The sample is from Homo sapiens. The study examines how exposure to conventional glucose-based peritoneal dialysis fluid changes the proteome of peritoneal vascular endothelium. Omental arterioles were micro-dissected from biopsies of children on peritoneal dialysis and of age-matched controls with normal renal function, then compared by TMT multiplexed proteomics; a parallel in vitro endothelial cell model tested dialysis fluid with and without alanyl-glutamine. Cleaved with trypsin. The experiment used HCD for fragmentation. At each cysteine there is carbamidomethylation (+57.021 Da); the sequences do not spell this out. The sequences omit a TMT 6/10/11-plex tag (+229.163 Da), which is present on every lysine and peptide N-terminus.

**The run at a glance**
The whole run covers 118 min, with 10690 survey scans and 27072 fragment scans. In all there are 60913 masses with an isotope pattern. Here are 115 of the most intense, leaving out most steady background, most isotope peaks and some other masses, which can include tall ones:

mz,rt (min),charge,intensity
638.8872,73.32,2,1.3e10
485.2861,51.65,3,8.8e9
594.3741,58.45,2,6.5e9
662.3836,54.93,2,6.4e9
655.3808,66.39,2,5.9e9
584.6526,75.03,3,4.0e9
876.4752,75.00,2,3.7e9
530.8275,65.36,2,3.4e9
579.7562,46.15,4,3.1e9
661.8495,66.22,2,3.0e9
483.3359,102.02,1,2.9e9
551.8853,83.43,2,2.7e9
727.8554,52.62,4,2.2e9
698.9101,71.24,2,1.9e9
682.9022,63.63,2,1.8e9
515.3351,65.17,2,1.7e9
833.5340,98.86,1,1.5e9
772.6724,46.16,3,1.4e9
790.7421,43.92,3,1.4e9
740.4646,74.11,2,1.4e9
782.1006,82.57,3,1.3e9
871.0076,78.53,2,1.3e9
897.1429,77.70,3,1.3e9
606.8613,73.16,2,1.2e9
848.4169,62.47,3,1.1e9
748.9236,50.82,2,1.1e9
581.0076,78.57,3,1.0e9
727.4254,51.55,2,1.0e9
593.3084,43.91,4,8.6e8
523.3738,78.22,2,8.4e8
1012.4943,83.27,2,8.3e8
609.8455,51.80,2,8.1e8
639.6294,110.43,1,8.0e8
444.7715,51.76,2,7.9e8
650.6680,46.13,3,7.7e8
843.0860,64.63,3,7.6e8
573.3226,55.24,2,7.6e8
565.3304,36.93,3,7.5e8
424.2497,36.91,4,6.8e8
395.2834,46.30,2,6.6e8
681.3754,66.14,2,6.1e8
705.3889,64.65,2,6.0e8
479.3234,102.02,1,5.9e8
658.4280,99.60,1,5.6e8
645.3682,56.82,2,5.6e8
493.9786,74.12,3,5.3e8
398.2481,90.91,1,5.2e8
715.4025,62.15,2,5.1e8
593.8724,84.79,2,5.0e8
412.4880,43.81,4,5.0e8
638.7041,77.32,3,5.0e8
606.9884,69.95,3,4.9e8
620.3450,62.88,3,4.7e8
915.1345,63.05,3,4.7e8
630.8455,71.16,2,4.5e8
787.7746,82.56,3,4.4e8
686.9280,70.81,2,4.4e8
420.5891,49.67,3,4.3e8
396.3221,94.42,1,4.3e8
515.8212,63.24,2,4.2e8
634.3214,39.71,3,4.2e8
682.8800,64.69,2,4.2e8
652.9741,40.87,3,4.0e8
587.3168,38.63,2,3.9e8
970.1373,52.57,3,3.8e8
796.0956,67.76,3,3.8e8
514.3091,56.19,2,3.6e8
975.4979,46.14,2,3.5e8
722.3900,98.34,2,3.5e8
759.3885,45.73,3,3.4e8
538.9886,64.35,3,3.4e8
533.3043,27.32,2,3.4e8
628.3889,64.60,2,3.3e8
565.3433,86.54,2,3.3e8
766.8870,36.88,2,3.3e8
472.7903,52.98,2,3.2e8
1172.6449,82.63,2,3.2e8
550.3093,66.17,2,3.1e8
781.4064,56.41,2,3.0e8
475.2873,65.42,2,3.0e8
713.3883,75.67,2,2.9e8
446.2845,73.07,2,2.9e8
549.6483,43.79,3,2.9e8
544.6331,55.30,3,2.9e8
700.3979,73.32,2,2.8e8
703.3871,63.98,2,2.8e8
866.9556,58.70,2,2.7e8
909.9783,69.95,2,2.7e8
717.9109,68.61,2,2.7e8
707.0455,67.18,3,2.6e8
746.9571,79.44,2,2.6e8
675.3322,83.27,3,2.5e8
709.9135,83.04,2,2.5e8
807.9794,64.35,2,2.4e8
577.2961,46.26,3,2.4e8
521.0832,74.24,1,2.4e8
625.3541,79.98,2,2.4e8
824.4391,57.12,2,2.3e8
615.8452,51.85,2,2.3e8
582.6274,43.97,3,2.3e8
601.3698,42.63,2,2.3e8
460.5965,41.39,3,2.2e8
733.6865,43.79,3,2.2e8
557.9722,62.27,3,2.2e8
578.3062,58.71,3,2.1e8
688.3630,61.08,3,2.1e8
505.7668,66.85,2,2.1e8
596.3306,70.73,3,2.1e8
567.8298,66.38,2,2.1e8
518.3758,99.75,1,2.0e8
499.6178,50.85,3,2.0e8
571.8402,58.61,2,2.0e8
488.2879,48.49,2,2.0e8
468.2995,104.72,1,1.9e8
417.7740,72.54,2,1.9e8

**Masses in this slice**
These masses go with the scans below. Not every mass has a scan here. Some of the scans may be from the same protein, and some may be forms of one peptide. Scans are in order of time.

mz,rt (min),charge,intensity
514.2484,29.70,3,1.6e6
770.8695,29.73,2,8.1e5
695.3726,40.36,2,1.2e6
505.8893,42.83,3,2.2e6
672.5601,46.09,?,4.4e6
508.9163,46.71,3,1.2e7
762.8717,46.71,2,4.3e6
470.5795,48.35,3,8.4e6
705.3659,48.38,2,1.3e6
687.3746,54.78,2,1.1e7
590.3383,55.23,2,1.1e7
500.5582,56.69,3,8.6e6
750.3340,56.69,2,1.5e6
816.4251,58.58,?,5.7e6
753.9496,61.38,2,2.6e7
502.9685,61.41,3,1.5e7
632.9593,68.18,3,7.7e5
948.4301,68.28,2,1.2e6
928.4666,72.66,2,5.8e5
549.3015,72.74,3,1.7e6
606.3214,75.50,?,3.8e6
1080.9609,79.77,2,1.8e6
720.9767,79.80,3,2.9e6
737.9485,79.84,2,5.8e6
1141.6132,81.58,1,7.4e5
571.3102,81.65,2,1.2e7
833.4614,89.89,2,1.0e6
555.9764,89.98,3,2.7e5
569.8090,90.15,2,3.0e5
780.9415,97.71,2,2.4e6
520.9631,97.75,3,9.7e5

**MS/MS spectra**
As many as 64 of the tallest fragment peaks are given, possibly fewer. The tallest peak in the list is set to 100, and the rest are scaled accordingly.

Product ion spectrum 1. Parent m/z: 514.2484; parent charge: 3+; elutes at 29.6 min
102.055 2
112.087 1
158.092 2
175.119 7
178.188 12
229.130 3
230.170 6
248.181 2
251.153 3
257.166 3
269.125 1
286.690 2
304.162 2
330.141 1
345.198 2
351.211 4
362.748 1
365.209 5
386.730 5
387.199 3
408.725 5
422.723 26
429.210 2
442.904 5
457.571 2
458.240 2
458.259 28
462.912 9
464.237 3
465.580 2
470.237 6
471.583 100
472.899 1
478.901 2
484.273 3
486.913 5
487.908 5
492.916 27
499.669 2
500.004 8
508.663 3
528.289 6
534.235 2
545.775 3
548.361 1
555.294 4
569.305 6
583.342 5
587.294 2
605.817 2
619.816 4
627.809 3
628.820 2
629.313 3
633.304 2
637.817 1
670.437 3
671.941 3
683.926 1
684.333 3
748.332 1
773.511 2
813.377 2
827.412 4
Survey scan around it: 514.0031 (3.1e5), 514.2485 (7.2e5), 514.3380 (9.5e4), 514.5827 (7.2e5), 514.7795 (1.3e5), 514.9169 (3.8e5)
Fragment matches: 102.055 -> E immonium | 112.087 -> R-17 immonium | 158.092 -> y1-17 | 175.119 -> y1 | 230.170 -> tag ion | 251.153 -> b2^2+ | 304.162 -> y2 | 345.198 -> b1 | 365.209 -> b4^2+ | 387.199 -> y3-64 | 422.723 -> b5^2+ | 484.273 -> b2-17 | 492.916 -> prec-64^3+ | 534.235 -> y4-64 | 545.775 -> b7^2+ | 583.342 -> b3-17 | 633.304 -> y5-64 | 748.332 -> y6-64 | 827.412 -> b5-17
Best candidate: DRVEDVM[+15.9949]M[+15.9949]ER [very strong, 99%]

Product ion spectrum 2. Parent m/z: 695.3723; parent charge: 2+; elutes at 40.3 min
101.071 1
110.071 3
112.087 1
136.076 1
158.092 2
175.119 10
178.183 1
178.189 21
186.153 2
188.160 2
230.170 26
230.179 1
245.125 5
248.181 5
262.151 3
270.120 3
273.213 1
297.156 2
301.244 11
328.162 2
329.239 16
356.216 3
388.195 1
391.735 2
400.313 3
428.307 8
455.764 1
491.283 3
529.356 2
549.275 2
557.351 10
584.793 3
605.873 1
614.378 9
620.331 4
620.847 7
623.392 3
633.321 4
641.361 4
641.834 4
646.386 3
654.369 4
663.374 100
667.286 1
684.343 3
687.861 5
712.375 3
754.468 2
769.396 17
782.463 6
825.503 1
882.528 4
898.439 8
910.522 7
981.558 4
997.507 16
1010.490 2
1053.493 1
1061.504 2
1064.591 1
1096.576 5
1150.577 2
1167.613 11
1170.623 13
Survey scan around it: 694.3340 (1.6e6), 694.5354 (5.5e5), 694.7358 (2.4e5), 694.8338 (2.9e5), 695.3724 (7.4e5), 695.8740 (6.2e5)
Fragment matches: 101.071 -> Q immonium | 112.087 -> R-17 immonium | 158.092 -> y1-17 | 175.119 -> y1 | 230.170 -> tag ion | 245.125 -> y2-17 | 262.151 -> y2 | 297.156 -> internal-PAQ | 301.244 -> a1 | 329.239 -> b1 | 400.313 -> a2 | 428.307 -> b2 | 529.356 -> a3 | 557.351 -> b3 | 663.374 -> prec-64^2+ | 712.375 -> y7-64 | 754.468 -> a6 | 769.396 -> y8-64 | 782.463 -> b6 | 882.528 -> a7 | 898.439 -> y9-64 | 910.522 -> b7 | 981.558 -> b8 | 997.507 -> y10-64 | 1061.504 -> y10 | 1064.591 -> b9-64
Best candidate: VVEGPAQAM[+15.9949]SR [very strong, 99%]

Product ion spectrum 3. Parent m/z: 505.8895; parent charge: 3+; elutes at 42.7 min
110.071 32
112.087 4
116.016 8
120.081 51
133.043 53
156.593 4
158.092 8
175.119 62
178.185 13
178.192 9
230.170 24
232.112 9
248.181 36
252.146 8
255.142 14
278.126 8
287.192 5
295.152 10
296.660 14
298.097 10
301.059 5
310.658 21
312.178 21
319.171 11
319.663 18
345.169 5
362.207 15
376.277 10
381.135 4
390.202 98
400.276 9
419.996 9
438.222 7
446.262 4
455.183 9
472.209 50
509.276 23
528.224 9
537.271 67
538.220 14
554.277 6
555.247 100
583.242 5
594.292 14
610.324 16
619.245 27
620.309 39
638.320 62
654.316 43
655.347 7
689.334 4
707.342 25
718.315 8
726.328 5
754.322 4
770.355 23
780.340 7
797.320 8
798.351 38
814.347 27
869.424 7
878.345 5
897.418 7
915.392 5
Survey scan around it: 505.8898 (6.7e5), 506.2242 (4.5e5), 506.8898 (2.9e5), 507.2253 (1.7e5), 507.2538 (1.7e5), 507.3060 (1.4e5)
Fragment matches: 110.071 -> H immonium | 112.087 -> R-17 immonium | 120.081 -> F immonium | 133.043 -> C(cam) immonium | 156.593 -> y2^2+ | 158.092 -> y1-17 | 175.119 -> y1 | 230.170 -> tag ion | 295.152 -> y2-17 | 298.097 -> internal-CH | 312.178 -> y2 | 362.207 -> a1 | 390.202 -> b1 | 455.183 -> y3-17 | 472.209 -> y3 | 509.276 -> a2 | 537.271 -> b2 | 555.247 -> y4-64 | 610.324 -> a3 | 619.245 -> y4 | 620.309 -> b3-18 | 638.320 -> b3 | 654.316 -> y5-64 | 718.315 -> y5 | 770.355 -> a4 | 780.340 -> b4-18 | 798.351 -> b4 | 814.347 -> y6-64 | 869.424 -> a5 | 878.345 -> y6 | 897.418 -> b5 | 915.392 -> y7-64
Best candidate: CFTCVM[+15.9949]CHR [very strong, 99%]

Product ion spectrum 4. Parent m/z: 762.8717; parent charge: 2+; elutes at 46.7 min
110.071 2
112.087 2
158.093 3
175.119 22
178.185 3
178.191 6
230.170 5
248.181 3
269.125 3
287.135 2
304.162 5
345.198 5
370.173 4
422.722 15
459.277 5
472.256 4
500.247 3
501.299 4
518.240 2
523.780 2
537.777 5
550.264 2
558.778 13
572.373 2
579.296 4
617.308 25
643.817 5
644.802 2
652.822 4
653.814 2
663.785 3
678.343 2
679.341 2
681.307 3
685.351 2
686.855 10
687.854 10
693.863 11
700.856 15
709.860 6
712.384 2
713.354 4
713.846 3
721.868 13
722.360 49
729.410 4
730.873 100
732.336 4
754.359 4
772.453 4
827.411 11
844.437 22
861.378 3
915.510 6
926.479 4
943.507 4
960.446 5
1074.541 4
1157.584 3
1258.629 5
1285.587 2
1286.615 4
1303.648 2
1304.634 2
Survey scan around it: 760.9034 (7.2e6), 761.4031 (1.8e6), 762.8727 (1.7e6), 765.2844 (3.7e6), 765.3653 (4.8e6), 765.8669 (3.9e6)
Compared with scan 1, the neutral mass is about 15.99 Da lighter. The peaks in common include scan 1's b1, b5^2+, y1 and y2. Shifted by that mass, divided by the ion's charge: scan 1's b7^2+ to 537.777.
Fragment matches: 112.087 -> R-17 immonium | 158.093 -> y1-17 | 175.119 -> y1 | 230.170 -> tag ion | 287.135 -> y2-17 | 304.162 -> y2 | 345.198 -> b1 | 422.722 -> b5^2+ | 472.256 -> b6^2+ | 500.247 -> internal-RVED | 501.299 -> b2 | 518.240 -> y4-64 | 537.777 -> b7^2+ | 572.373 -> a3 | 617.308 -> y5-64 | 681.307 -> y5 | 712.384 -> b4-17 | 729.410 -> b4 | 730.873 -> prec-64^2+ | 732.336 -> y6-64 | 754.359 -> prec-17^2+ | 827.411 -> b5-17 | 844.437 -> b5 | 861.378 -> y7-64 | 915.510 -> a6 | 926.479 -> b6-17 | 943.507 -> b6 | 960.446 -> y8-64 | 1074.541 -> b7 | 1157.584 -> b8-64
Best candidate: DRVEDVMM[+15.9949]ER [very strong, 98%]

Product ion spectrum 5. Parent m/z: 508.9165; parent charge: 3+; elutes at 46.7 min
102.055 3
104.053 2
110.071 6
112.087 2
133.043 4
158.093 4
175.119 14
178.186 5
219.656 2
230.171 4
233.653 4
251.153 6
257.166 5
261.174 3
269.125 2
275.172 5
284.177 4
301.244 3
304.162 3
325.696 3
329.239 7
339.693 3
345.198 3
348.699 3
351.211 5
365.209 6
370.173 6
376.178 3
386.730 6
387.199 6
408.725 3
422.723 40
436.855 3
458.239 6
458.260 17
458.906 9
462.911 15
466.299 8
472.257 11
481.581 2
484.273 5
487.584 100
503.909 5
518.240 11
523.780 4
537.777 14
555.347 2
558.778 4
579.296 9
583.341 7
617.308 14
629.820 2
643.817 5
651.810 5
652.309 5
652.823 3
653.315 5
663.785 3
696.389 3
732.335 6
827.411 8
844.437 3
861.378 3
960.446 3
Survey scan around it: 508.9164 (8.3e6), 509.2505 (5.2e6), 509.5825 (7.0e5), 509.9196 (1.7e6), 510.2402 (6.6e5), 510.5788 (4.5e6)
Same neutral mass as scan 4, at another charge and at about the same time. Shared peaks include scan 4's b1, b5, b5^2+, b6^2+, b7^2+, y1 and y2.
Fragment matches: 102.055 -> E immonium | 104.053 -> M immonium | 112.087 -> R-17 immonium | 158.093 -> y1-17 | 175.119 -> y1 | 230.171 -> tag ion | 251.153 -> b2^2+ | 304.162 -> y2 | 345.198 -> b1 | 365.209 -> b4^2+ | 387.199 -> y3-64 | 422.723 -> b5^2+ | 472.257 -> b6^2+ | 484.273 -> b2-17 | 487.584 -> prec-64^3+ | 518.240 -> y4-64 | 537.777 -> b7^2+ | 583.341 -> b3-17 | 617.308 -> y5-64 | 732.335 -> y6-64 | 827.411 -> b5-17 | 844.437 -> b5 | 861.378 -> y7-64 | 960.446 -> y8-64
Best candidate: DRVEDVMM[+15.9949]ER [strong, 90%]; alternatively DRVEDVM[+15.9949]MER [very weak, 10%]
Too few site-determining ions to place the modification firmly.

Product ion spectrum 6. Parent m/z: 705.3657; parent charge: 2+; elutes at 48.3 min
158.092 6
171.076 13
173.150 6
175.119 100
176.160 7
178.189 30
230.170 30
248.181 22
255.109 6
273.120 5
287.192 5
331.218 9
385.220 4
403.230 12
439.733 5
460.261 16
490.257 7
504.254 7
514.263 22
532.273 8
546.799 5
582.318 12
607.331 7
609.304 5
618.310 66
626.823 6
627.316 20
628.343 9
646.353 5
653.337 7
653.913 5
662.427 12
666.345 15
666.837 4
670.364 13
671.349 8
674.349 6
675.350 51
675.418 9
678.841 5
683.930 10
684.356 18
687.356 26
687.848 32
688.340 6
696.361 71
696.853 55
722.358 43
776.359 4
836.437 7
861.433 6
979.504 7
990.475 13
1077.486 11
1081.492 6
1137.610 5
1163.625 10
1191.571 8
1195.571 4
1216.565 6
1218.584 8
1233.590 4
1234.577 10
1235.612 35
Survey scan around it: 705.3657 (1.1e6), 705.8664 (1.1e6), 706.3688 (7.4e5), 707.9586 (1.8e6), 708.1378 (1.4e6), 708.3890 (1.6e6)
Fragment matches: 158.092 -> y1-17 | 175.119 -> y1 | 230.170 -> tag ion | 273.120 -> y2-17 | 331.218 -> b1 | 385.220 -> y3-18 | 403.230 -> y3 | 439.733 -> b5^2+ | 460.261 -> b2 | 504.254 -> b6^2+ | 514.263 -> y4-18 | 532.273 -> y4 | 607.331 -> b3 | 609.304 -> b8-18^2+ | 618.310 -> b8^2+ | 670.364 -> y5-18 | 671.349 -> y5-17 | 696.361 -> prec-18^2+ | 696.853 -> prec-17^2+ | 722.358 -> b4 | 861.433 -> b5-17 | 990.475 -> b6-17 | 1218.584 -> b8-17 | 1235.612 -> b8
Best candidate: TEFDREIDR [very strong, 99%]

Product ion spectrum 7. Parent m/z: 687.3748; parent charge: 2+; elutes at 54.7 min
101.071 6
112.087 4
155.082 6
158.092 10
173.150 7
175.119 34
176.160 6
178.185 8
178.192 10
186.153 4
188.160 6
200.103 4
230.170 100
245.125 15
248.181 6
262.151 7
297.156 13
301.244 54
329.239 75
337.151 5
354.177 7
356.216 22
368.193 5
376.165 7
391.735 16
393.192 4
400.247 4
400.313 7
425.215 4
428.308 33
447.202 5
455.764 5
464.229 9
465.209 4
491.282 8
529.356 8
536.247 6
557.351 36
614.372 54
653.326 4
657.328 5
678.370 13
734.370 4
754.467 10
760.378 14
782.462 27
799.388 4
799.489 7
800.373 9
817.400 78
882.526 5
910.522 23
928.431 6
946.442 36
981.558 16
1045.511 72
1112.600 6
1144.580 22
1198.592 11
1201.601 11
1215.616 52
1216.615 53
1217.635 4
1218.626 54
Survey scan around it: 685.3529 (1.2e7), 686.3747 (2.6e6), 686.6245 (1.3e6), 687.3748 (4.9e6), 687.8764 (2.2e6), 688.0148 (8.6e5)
Relative to scan 2, the neutral mass is about 15.99 Da lighter. The peaks in common include that scan's b1, b2, b3, b6, b7, b8, y1 and y2. Moved by the same mass: scan 2's y10 to 1045.511.
Fragment matches: 101.071 -> Q immonium | 112.087 -> R-17 immonium | 155.082 -> internal-GP | 158.092 -> y1-17 | 175.119 -> y1 | 200.103 -> internal-AQ | 230.170 -> tag ion | 245.125 -> y2-17 | 262.151 -> y2 | 297.156 -> internal-PAQ | 301.244 -> a1 | 329.239 -> b1 | 354.177 -> internal-GPAQ | 368.193 -> internal-PAQA | 376.165 -> y3-17 | 393.192 -> y3 | 400.313 -> a2 | 428.308 -> b2 | 447.202 -> y4-17 | 464.229 -> y4 | 465.209 -> y9-17^2+ | 529.356 -> a3 | 557.351 -> b3 | 614.372 -> b4 | 678.370 -> prec-18^2+ | 754.467 -> a6 | 760.378 -> y7 | 782.462 -> b6 | 799.388 -> y8-18 | 800.373 -> y8-17 | 817.400 -> y8 | 882.526 -> a7 | 910.522 -> b7 | 928.431 -> y9-18 | 946.442 -> y9 | 981.558 -> b8 | 1045.511 -> y10 | 1112.600 -> b9
Best candidate: VVEGPAQAMSR [very strong, 99%]

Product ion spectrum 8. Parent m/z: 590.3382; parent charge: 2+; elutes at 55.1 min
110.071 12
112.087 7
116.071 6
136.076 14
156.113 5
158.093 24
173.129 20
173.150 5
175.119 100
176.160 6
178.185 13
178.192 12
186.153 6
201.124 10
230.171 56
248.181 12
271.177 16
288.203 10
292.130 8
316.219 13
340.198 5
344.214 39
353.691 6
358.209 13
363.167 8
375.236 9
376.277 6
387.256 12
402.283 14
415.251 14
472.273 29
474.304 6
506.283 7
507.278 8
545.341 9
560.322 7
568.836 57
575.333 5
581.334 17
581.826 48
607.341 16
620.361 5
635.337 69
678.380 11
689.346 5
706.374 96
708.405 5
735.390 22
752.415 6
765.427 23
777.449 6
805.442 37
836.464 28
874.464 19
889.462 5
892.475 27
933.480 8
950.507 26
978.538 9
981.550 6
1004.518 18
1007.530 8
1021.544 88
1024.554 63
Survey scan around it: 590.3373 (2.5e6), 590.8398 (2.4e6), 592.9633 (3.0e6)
Fragment matches: 112.087 -> R-17 immonium | 136.076 -> Y immonium | 158.093 -> y1-17 | 173.129 -> internal-SL-28 | 175.119 -> y1 | 201.124 -> internal-SL | 230.171 -> tag ion | 271.177 -> y2-17 | 288.203 -> y2 | 292.130 -> internal-AGY | 316.219 -> a1 | 344.214 -> b1 | 358.209 -> y3-17 | 363.167 -> internal-AGYA | 375.236 -> y3 | 387.256 -> a2 | 415.251 -> b2 | 472.273 -> b3 | 474.304 -> y4 | 545.341 -> y5 | 581.334 -> prec-18^2+ | 581.826 -> prec-17^2+ | 607.341 -> a4 | 635.337 -> b4 | 678.380 -> a5 | 689.346 -> b5-17 | 706.374 -> b5 | 708.405 -> y6 | 765.427 -> y7 | 777.449 -> a6 | 805.442 -> b6 | 836.464 -> y8 | 874.464 -> b7-18 | 892.475 -> b7
Best candidate: NAGYAVSLR [very strong, 99%]

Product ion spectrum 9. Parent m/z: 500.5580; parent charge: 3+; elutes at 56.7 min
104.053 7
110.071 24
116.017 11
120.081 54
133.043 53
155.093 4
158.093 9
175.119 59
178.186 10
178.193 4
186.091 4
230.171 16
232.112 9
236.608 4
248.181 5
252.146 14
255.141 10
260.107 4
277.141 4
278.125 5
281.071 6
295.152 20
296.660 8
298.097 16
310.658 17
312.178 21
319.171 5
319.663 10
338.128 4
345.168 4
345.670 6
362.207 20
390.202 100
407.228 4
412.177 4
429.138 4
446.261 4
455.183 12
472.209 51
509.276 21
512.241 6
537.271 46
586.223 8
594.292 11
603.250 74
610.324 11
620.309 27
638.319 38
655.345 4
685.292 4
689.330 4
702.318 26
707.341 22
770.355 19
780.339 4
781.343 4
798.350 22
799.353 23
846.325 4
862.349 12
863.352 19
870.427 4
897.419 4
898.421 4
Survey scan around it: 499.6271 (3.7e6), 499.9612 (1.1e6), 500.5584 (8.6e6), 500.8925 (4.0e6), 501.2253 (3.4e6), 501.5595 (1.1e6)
Against scan 3, the neutral mass is about 15.99 Da lighter. The peaks in common include that scan's b1, b2, b3, b4, b5, y1, y2 and y3. Shifted by that mass: scan 3's y4 to 603.250, y5 to 702.318, y6 to 862.349.
Fragment matches: 104.053 -> M immonium | 110.071 -> H immonium | 120.081 -> F immonium | 133.043 -> C(cam) immonium | 158.093 -> y1-17 | 175.119 -> y1 | 230.171 -> tag ion | 232.112 -> internal-CV-28 | 236.608 -> y3^2+ | 260.107 -> internal-CV | 295.152 -> y2-17 | 298.097 -> internal-CH | 312.178 -> y2 | 362.207 -> a1 | 390.202 -> b1 | 429.138 -> internal-MCH | 455.183 -> y3-17 | 472.209 -> y3 | 509.276 -> a2 | 537.271 -> b2 | 586.223 -> y4-17 | 603.250 -> y4 | 610.324 -> a3 | 620.309 -> b3-18 | 638.319 -> b3 | 685.292 -> y5-17 | 702.318 -> y5 | 770.355 -> a4 | 780.339 -> b4-18 | 798.350 -> b4 | 799.353 -> b4 M+1 | 862.349 -> y6 | 897.419 -> b5 | 898.421 -> b5 M+1
Best candidate: CFTCVMCHR [very strong, 99%]

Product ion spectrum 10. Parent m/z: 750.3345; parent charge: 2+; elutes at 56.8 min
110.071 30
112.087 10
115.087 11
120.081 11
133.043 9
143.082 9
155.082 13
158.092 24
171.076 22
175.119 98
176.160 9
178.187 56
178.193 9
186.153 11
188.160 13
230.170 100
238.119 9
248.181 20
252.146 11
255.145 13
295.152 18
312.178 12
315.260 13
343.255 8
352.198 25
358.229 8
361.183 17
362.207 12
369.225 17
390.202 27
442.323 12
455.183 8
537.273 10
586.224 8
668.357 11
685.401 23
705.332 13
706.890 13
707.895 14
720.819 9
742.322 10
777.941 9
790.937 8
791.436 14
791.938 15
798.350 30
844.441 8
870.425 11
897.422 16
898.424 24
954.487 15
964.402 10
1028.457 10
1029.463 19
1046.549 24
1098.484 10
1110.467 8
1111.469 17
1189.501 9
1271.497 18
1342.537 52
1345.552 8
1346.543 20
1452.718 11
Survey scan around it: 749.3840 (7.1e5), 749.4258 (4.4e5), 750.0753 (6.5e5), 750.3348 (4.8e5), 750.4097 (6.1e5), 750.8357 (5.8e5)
The same neutral mass as scan 9, in a different charge state and at about the same time. Recurring here: that scan's b1, b2, b4, b5, y1 and y2.
Fragment matches: 110.071 -> H immonium | 112.087 -> R-17 immonium | 120.081 -> F immonium | 133.043 -> C(cam) immonium | 158.092 -> y1-17 | 175.119 -> y1 | 230.170 -> tag ion | 295.152 -> y2-17 | 312.178 -> y2 | 362.207 -> a1 | 390.202 -> b1 | 455.183 -> y3-17 | 537.273 -> b2 | 586.224 -> y4-17 | 798.350 -> b4 | 897.422 -> b5 | 1028.457 -> b6 | 1110.467 -> y8
Best candidate: CFTCVMCHR [very strong, 99%]

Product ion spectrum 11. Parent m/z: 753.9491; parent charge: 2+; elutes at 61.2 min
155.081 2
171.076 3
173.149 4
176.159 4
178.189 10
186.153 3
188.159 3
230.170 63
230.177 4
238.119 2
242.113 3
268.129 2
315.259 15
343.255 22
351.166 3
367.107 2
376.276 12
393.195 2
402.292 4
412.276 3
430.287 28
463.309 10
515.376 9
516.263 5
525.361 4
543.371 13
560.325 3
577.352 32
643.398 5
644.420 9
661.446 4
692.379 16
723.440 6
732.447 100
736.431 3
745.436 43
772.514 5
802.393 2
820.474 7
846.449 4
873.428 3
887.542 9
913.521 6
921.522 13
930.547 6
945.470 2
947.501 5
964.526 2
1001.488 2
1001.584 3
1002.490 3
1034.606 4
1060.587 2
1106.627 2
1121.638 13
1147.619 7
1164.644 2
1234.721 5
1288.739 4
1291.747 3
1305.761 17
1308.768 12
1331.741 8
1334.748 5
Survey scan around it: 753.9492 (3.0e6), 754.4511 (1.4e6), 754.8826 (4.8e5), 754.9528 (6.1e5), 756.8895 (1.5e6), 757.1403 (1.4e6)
Fragment matches: 230.170 -> tag ion | 315.259 -> a1 | 343.255 -> b1 | 376.276 -> y1 | 402.292 -> a2 | 412.276 -> b2-18 | 430.287 -> b2 | 463.309 -> y2 | 515.376 -> a3 | 525.361 -> b3-18 | 543.371 -> b3 | 745.436 -> prec-17^2+ | 820.474 -> y5 | 947.501 -> y7-17 | 964.526 -> y7 | 1060.587 -> y8-17 | 1147.619 -> y9-17 | 1164.644 -> y9
Best candidate: ISIGSYPPSK [very strong, 98%]

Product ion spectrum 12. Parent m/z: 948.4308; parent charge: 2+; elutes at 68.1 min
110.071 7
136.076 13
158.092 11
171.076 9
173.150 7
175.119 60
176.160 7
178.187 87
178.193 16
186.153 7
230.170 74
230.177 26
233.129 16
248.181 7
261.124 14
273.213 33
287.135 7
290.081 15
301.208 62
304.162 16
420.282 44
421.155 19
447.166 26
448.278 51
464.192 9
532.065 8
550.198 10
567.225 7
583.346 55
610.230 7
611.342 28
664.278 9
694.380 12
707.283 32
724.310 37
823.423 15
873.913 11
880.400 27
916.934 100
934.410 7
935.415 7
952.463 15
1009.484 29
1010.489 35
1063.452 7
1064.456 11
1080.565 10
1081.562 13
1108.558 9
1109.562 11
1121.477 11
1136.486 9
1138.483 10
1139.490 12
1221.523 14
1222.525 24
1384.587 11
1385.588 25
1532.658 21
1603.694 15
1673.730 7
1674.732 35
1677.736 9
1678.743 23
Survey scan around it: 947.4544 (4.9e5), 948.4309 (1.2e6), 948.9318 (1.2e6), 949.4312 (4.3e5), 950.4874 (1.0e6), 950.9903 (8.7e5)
Fragment matches: 136.076 -> Y immonium | 158.092 -> y1-17 | 175.119 -> y1 | 230.170 -> tag ion | 273.213 -> a1 | 287.135 -> y2-17 | 301.208 -> b1 | 304.162 -> y2 | 420.282 -> a2 | 421.155 -> internal-PYC | 447.166 -> y3-17 | 448.278 -> b2 | 464.192 -> y3 | 550.198 -> internal-PYCE | 583.346 -> a3 | 610.230 -> y4-17 | 611.342 -> b3 | 694.380 -> b4-64 | 707.283 -> y5-17 | 724.310 -> y5 | 823.423 -> b5-64 | 880.400 -> y7 | 952.463 -> b6-64 | 1009.484 -> b7-64 | 1010.489 -> b7-64 M+1 | 1108.558 -> b8-64 | 1109.562 -> b8-64 M+1 | 1138.483 -> y9 | 1139.490 -> y9 M+1 | 1221.523 -> y10-64 | 1384.587 -> y11-64
Best candidate: AFYM[+15.9949]EEGVPYCER [very strong, 99%]

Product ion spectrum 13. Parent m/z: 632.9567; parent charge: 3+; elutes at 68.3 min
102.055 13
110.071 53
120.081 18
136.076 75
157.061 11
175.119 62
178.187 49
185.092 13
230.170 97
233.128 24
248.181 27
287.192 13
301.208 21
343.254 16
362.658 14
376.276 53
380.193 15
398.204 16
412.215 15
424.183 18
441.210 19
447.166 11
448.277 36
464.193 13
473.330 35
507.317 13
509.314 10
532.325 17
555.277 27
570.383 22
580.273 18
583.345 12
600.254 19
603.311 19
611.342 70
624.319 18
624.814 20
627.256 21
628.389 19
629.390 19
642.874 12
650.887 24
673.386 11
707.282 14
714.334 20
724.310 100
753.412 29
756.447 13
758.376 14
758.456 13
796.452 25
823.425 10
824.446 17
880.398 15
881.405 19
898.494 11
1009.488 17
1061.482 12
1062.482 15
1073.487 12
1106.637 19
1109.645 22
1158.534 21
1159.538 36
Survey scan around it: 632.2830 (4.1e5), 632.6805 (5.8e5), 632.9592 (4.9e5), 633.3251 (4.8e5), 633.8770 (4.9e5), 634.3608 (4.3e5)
Fragment matches: 102.055 -> E immonium | 120.081 -> F immonium | 136.076 -> Y immonium | 175.119 -> y1 | 230.170 -> tag ion | 301.208 -> b1 | 362.658 -> y5^2+ | 447.166 -> y3-17 | 448.277 -> b2 | 464.193 -> y3 | 583.345 -> a3 | 611.342 -> b3 | 627.256 -> y4 | 707.282 -> y5-17 | 724.310 -> y5 | 758.376 -> b4 | 823.425 -> b5-64 | 880.398 -> y7 | 881.405 -> y7 M+1 | 1009.488 -> b7-64 | 1073.487 -> b7
Best candidate: AFYM[+15.9949]EEGVPYCER via the M+1 peak [very strong, 99%]

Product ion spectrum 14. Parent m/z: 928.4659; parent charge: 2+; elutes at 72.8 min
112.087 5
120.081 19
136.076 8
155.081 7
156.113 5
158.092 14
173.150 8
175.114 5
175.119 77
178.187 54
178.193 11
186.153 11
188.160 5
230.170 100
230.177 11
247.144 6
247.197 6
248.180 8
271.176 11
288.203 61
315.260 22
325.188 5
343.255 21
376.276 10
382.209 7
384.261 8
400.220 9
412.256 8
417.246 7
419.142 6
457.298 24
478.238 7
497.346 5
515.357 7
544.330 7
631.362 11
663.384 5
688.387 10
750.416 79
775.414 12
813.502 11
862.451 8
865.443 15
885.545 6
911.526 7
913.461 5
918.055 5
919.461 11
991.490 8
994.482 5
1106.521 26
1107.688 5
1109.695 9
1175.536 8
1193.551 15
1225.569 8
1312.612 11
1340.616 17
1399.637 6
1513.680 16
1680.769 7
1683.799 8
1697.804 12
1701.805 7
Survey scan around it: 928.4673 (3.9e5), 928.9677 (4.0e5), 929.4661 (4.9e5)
Fragment matches: 112.087 -> R-17 immonium | 120.081 -> F immonium | 158.092 -> y1-17 | 175.119 -> y1 | 230.170 -> tag ion | 247.144 -> internal-FV | 271.176 -> y2-17 | 288.203 -> y2 | 315.260 -> a1 | 343.255 -> b1 | 400.220 -> y3-17 | 417.246 -> y3 | 419.142 -> internal-SSED | 457.298 -> b2 | 544.330 -> b3 | 631.362 -> b4 | 663.384 -> y5 | 688.387 -> b5 | 750.416 -> y6 | 775.414 -> b6 | 862.451 -> b7 | 865.443 -> y7 | 919.461 -> prec-18^2+ | 991.490 -> b8 | 994.482 -> y8 | 1106.521 -> b9 | 1175.536 -> b10-18 | 1193.551 -> b10 | 1225.569 -> y11 | 1312.612 -> y12 | 1340.616 -> b11 | 1399.637 -> y13 | 1513.680 -> y14
Best candidate: LNSSGSSEDSFVEIR [very strong, 99%]

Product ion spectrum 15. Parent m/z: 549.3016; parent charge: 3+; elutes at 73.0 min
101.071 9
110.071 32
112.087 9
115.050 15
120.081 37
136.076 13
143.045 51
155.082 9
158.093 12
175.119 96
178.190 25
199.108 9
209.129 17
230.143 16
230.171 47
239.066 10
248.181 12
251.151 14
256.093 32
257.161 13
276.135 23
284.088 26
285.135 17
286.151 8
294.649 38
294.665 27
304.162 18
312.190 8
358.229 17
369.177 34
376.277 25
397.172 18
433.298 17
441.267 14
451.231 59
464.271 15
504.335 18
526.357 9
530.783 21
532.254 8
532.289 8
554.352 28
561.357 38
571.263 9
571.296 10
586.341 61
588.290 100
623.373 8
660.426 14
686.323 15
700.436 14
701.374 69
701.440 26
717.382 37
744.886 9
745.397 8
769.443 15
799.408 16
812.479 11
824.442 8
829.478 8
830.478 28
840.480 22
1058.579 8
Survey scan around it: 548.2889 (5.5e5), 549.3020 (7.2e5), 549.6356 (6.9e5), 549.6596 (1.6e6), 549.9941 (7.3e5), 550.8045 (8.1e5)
Fragment matches: 101.071 -> Q immonium | 112.087 -> R-17 immonium | 158.093 -> y1-17 | 175.119 -> y1 | 230.143 -> y3^2+ | 230.171 -> tag ion | 286.151 -> y4-17^2+ | 294.665 -> y4^2+ | 358.229 -> b1 | 441.267 -> y3-18 | 530.783 -> y8^2+ | 571.296 -> y4-17 | 586.341 -> b3 | 686.323 -> y5-17 | 717.382 -> b4 | 799.408 -> y6-17 | 1058.579 -> b7
Best candidate: QLDMILDEQRR [very strong, 99%]

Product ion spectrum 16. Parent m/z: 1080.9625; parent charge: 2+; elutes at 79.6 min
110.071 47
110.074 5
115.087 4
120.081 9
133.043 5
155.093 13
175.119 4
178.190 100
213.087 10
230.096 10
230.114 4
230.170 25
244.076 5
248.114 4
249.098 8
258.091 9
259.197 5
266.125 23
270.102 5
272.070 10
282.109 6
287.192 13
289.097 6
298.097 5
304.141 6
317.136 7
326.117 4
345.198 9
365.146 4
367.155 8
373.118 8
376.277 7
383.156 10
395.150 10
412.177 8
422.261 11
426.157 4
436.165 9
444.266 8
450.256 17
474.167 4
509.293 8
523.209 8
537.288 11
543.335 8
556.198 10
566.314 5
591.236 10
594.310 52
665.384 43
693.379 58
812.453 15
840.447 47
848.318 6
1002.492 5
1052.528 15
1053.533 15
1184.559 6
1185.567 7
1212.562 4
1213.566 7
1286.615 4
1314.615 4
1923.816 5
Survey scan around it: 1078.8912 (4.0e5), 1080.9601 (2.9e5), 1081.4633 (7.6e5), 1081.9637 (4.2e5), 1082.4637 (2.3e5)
Fragment matches: 110.071 -> H immonium | 120.081 -> F immonium | 133.043 -> C(cam) immonium | 230.170 -> tag ion | 259.197 -> a1 | 287.192 -> b1 | 326.117 -> y2 | 373.118 -> internal-PDC | 395.150 -> internal-PCH | 422.261 -> a2 | 426.157 -> internal-CHQ | 436.165 -> y3-18 | 450.256 -> b2 | 474.167 -> internal-PDCT | 509.293 -> a3 | 523.209 -> internal-PCHQ | 537.288 -> b3 | 566.314 -> a4 | 591.236 -> y4 | 594.310 -> b4 | 665.384 -> a5 | 693.379 -> b5 | 812.453 -> a6 | 840.447 -> b6 | 848.318 -> y6 | 1052.528 -> b8 | 1053.533 -> b8 M+1 | 1184.559 -> a9 | 1185.567 -> a9 M+1 | 1212.562 -> b9
Best candidate: GYSGVFPDCTPCHQCF [very strong, 99%]

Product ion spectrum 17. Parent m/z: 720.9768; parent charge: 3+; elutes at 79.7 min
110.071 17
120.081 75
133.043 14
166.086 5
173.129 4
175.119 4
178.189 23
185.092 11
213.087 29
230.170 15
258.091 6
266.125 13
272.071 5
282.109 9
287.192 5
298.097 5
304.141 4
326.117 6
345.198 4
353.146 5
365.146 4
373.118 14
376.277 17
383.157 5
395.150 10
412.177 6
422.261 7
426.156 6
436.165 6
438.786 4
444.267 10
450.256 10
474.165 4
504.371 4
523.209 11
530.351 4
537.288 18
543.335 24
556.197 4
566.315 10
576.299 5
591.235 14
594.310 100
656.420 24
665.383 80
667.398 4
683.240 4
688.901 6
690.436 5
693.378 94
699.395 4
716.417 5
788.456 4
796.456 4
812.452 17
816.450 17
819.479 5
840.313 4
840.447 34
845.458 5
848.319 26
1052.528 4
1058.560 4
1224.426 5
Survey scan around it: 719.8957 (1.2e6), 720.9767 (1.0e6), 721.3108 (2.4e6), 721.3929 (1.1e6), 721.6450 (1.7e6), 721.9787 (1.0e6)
Same neutral mass as scan 16, in a different charge state and at about the same time. Recurring here: scan 16's b3, b4, b5, b6, b8, y2, y4 and y6.
Fragment matches: 110.071 -> H immonium | 120.081 -> F immonium | 133.043 -> C(cam) immonium | 166.086 -> y1 | 185.092 -> internal-PD-28 | 213.087 -> internal-PD | 230.170 -> tag ion | 258.091 -> internal-PC | 266.125 -> internal-HQ | 287.192 -> b1 | 298.097 -> internal-CH | 326.117 -> y2 | 373.118 -> internal-PDC | 395.150 -> internal-PCH | 422.261 -> a2 | 426.156 -> internal-CHQ | 436.165 -> y3-18 | 450.256 -> b2 | 474.165 -> internal-PDCT | 523.209 -> internal-PCHQ | 537.288 -> b3 | 566.315 -> a4 | 576.299 -> b4-18 | 591.235 -> y4 | 594.310 -> b4 | 665.383 -> a5 | 683.240 -> internal-PCHQC | 693.378 -> b5 | 812.452 -> a6 | 840.447 -> b6 | 848.319 -> y6 | 1052.528 -> b8 | 1224.426 -> y9
Best candidate: GYSGVFPDCTPCHQCF [very strong, 99%]

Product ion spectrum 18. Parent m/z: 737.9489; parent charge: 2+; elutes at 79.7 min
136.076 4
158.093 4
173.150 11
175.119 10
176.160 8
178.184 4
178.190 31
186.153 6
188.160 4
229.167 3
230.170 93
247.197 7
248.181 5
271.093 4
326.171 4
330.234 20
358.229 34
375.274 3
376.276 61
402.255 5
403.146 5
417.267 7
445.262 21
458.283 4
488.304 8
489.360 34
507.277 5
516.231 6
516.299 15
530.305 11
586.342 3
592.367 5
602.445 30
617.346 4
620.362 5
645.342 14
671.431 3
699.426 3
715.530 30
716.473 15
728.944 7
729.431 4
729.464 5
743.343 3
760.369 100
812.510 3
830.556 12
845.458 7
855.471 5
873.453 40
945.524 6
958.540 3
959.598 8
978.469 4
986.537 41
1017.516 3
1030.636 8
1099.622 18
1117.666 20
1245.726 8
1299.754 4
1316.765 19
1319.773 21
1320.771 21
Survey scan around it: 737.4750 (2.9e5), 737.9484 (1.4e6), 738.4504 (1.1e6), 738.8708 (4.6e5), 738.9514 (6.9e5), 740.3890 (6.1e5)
Fragment matches: 230.170 -> tag ion | 330.234 -> a1 | 358.229 -> b1 | 376.276 -> y1 | 403.146 -> internal-SAED | 417.267 -> a2 | 445.262 -> b2 | 488.304 -> a3 | 489.360 -> y2 | 516.299 -> b3 | 602.445 -> y3 | 617.346 -> a4 | 645.342 -> b4 | 715.530 -> y4 | 728.944 -> prec-18^2+ | 729.431 -> prec-17^2+ | 743.343 -> b5-17 | 760.369 -> b5 | 830.556 -> y5 | 845.458 -> a6 | 873.453 -> b6 | 958.540 -> a7 | 959.598 -> y6 | 986.537 -> b7 | 1030.636 -> y7 | 1099.622 -> b8 | 1117.666 -> y8
Best candidate: QSAEDILLK [very strong, 99%]
Looks chimeric with: LDQLLGPSCSR (2+), giving 175.119 -> y1 | 458.283 -> b2 | 586.342 -> b3 | 699.426 -> b4 | 812.510 -> b5 | 1017.516 -> y9

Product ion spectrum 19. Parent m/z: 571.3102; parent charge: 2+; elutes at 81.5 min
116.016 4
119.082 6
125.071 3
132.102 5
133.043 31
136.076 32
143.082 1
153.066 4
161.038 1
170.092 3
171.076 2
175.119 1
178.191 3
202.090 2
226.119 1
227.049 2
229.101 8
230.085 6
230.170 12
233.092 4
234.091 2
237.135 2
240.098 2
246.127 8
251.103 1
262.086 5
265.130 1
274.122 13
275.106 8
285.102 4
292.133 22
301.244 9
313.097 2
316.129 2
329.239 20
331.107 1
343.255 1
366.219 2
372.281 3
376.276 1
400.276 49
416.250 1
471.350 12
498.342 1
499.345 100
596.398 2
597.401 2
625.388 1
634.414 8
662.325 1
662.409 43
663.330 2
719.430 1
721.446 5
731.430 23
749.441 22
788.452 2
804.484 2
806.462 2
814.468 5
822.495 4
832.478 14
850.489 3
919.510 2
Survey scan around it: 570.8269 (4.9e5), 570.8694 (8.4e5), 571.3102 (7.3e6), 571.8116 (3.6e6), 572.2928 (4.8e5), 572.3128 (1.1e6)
Fragment matches: 132.102 -> y1 | 133.043 -> C(cam) immonium | 136.076 -> Y immonium | 230.170 -> tag ion | 233.092 -> internal-YS-18 | 234.091 -> internal-TC-28 | 251.103 -> internal-YS | 262.086 -> internal-TC | 274.122 -> y2-18 | 292.133 -> y2 | 301.244 -> a1 | 329.239 -> b1 | 372.281 -> a2 | 400.276 -> b2 | 471.350 -> a3 | 499.345 -> b3 | 634.414 -> a4 | 662.409 -> b4 | 721.446 -> a5 | 731.430 -> b5-18 | 749.441 -> b5 | 822.495 -> a6 | 832.478 -> b6-18 | 850.489 -> b6
Best candidate: VAVYSTCL [very strong, 99%]

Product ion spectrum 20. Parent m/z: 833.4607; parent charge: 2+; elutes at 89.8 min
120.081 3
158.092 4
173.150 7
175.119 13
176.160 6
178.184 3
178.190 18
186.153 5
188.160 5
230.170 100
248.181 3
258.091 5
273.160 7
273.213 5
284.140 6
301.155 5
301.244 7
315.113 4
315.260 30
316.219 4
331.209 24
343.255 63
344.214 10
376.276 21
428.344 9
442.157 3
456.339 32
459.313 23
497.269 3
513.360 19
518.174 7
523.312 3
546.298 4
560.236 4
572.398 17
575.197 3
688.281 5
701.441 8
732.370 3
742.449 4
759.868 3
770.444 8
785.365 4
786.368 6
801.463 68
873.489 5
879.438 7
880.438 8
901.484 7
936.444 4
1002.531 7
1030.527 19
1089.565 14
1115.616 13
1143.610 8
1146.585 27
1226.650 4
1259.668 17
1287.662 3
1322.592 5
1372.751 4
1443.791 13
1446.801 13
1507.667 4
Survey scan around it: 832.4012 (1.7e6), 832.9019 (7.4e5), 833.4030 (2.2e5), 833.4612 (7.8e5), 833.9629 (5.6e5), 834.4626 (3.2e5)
Fragment matches: 230.170 -> tag ion | 315.113 -> internal-GPC | 315.260 -> a1 | 343.255 -> b1 | 376.276 -> y1 | 428.344 -> a2 | 456.339 -> b2 | 459.313 -> y2-64 | 513.360 -> b3 | 518.174 -> internal-PCME | 523.312 -> y2 | 572.398 -> y3-64 | 701.441 -> y4-64 | 742.449 -> a5 | 770.444 -> b5 | 801.463 -> prec-64^2+ | 873.489 -> a6 | 901.484 -> b6 | 1002.531 -> a7 | 1030.527 -> b7 | 1089.565 -> y7-64 | 1115.616 -> a8 | 1143.610 -> b8 | 1146.585 -> y8-64 | 1226.650 -> b9-64 | 1259.668 -> y9-64
Best candidate: LLGPCMEIM[+15.9949]K [very strong, 99%]

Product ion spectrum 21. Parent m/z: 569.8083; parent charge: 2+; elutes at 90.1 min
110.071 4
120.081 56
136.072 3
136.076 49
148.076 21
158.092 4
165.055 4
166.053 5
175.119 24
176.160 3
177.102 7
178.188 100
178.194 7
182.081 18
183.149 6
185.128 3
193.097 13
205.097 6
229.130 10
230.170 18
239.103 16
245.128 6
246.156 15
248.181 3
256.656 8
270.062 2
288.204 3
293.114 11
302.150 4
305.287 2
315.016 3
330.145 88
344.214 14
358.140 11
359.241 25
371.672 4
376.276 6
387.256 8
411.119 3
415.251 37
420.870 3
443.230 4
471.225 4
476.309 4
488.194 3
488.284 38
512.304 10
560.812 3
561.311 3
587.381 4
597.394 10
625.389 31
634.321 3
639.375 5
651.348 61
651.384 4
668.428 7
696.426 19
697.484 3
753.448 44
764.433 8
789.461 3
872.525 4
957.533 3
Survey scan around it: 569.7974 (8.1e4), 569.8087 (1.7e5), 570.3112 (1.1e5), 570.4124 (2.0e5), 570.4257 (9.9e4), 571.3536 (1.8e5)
Fragment matches: 120.081 -> F immonium | 136.076 -> Y immonium | 182.081 -> y1 | 230.170 -> tag ion | 239.103 -> y2 | 344.214 -> b1 | 387.256 -> a2 | 415.251 -> b2 | 512.304 -> b3 | 597.394 -> a4 | 625.389 -> b4 | 668.428 -> a5 | 696.426 -> b5 | 753.448 -> b6 | 957.533 -> b8
Best candidate: NAPLAGFGY [very strong, 99%]

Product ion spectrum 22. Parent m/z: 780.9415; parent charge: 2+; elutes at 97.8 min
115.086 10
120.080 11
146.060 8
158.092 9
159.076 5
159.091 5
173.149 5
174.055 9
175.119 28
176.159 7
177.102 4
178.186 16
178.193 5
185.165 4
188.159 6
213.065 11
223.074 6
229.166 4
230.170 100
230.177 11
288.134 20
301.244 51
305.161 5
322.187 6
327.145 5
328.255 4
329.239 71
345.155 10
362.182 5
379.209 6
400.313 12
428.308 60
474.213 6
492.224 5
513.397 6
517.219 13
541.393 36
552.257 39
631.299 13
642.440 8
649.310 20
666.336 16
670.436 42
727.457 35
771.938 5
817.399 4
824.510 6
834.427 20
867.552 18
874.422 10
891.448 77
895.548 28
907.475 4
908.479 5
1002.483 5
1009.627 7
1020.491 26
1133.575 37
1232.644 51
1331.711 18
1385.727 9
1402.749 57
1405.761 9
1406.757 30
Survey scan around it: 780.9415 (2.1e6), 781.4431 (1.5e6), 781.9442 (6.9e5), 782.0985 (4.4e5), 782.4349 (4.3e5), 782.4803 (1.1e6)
Fragment matches: 120.080 -> F immonium | 158.092 -> y1-17 | 159.091 -> W immonium | 175.119 -> y1 | 230.170 -> tag ion | 288.134 -> internal-PW[+3.9949] | 301.244 -> a1 | 305.161 -> y2-17 | 322.187 -> y2 | 329.239 -> b1 | 345.155 -> internal-PW[+3.9949]G | 362.182 -> y3-17 | 379.209 -> y3 | 400.313 -> a2 | 428.308 -> b2 | 492.224 -> internal-PW[+3.9949]GF | 513.397 -> a3 | 541.393 -> b3 | 552.257 -> y4-17 | 642.440 -> a4 | 649.310 -> y5-17 | 666.336 -> y5 | 670.436 -> b4 | 727.457 -> b5 | 771.938 -> prec-18^2+ | 817.399 -> y7-17 | 824.510 -> b6 | 834.427 -> y7 | 867.552 -> a7 | 874.422 -> y8-17 | 891.448 -> y8 | 895.548 -> b7 | 1002.483 -> y9-18 | 1020.491 -> y9 | 1133.575 -> y10 | 1232.644 -> y11
Best candidate: VVLEGPAPW[+3.9949]GFR [strong, 90%]

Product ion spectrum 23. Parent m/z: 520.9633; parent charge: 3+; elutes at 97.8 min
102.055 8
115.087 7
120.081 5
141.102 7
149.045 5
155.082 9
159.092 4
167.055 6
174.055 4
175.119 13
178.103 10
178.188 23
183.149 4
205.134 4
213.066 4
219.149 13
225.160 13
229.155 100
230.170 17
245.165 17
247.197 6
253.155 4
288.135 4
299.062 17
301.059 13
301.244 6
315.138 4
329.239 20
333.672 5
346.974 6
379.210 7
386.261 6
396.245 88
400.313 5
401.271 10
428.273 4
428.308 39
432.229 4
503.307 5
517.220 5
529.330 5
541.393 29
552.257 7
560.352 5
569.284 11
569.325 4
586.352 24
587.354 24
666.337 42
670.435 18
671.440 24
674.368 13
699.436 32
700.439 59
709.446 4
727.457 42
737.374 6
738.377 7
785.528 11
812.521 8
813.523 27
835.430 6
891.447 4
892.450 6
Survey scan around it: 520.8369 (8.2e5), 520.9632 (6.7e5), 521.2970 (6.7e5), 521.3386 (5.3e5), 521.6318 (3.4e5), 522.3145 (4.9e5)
Same neutral mass as scan 22, in a different charge state and at about the same time. The peaks in common include scan 22's b2, b3, b4, b5, y1, y3, y5 and y8.
Fragment matches: 102.055 -> E immonium | 120.081 -> F immonium | 159.092 -> W immonium | 175.119 -> y1 | 230.170 -> tag ion | 301.244 -> a1 | 329.239 -> b1 | 333.672 -> y5^2+ | 379.210 -> y3 | 400.313 -> a2 | 428.308 -> b2 | 541.393 -> b3 | 552.257 -> y4-17 | 569.284 -> y4 | 666.337 -> y5 | 670.435 -> b4 | 709.446 -> b5-18 | 727.457 -> b5 | 737.374 -> y6 | 891.447 -> y8
Best candidate: VVLEGPAPW[+3.9949]GFR [strong, 90%]

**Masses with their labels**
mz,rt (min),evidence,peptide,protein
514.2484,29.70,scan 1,DRVEDVM[+15.9949]M[+15.9949]ER,LAMB1
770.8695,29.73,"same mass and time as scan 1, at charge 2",DRVEDVM[+15.9949]M[+15.9949]ER,LAMB1
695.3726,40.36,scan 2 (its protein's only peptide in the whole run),VVEGPAQAM[+15.9949]SR,APOL2 (rests on one peptide)
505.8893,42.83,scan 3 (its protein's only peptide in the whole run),CFTCVM[+15.9949]CHR,LPP (rests on one peptide)
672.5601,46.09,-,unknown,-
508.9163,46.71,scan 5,DRVEDVMM[+15.9949]ER (site uncertain),LAMB1
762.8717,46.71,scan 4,DRVEDVMM[+15.9949]ER,LAMB1
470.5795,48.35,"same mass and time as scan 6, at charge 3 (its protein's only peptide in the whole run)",TEFDREIDR,HK1 (rests on one peptide)
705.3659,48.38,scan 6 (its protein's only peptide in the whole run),TEFDREIDR,HK1 (rests on one peptide)
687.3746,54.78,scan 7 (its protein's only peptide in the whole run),VVEGPAQAMSR,APOL2 (rests on one peptide)
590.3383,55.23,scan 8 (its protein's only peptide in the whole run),NAGYAVSLR,SYNJ2BP (rests on one peptide)
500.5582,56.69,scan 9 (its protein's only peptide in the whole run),CFTCVMCHR,LPP (rests on one peptide)
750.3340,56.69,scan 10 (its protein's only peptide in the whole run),CFTCVMCHR,LPP (rests on one peptide)
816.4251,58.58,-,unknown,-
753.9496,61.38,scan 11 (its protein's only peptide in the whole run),ISIGSYPPSK,FAP (rests on one peptide)
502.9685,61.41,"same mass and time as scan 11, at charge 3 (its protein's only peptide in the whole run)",ISIGSYPPSK,FAP (rests on one peptide)
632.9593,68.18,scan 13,AFYM[+15.9949]EEGVPYCER via the M+1 peak,PDLIM7
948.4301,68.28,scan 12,AFYM[+15.9949]EEGVPYCER,PDLIM7
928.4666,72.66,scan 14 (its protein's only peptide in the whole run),LNSSGSSEDSFVEIR,OPTN (rests on one peptide)
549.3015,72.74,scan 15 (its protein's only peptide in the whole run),QLDMILDEQRR,LMAN1 (rests on one peptide)
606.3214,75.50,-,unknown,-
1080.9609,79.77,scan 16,GYSGVFPDCTPCHQCF,LAMB1
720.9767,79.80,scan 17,GYSGVFPDCTPCHQCF,LAMB1
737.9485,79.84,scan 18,QSAEDILLK,LAMB1
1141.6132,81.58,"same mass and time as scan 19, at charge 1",VAVYSTCL,LAMB1
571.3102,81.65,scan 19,VAVYSTCL,LAMB1
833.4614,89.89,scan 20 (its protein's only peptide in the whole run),LLGPCMEIM[+15.9949]K,PRKAR2B (rests on one peptide)
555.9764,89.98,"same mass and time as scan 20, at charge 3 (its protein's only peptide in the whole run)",LLGPCMEIM[+15.9949]K,PRKAR2B (rests on one peptide)
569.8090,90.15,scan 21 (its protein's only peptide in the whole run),NAPLAGFGY,PDK4 (rests on one peptide)
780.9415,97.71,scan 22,VVLEGPAPW[+3.9949]GFR,PDLIM7
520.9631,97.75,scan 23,VVLEGPAPW[+3.9949]GFR,PDLIM7

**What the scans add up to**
- Scans 1, 4, 5, 16, 17, 18 and 19: 4 peptides of Laminin subunit beta-1 (LAMB1, P07942). These scans cover residues 1168-1183, 1354-1363, 1477-1485 and 1779-1786 of its 1786 residues.
- Scans 12, 13, 22 and 23: 2 peptides of PDZ and LIM domain protein 7 (PDLIM7, Q9NR12). These scans cover residues 6-17 and 378-390 of its 457 residues.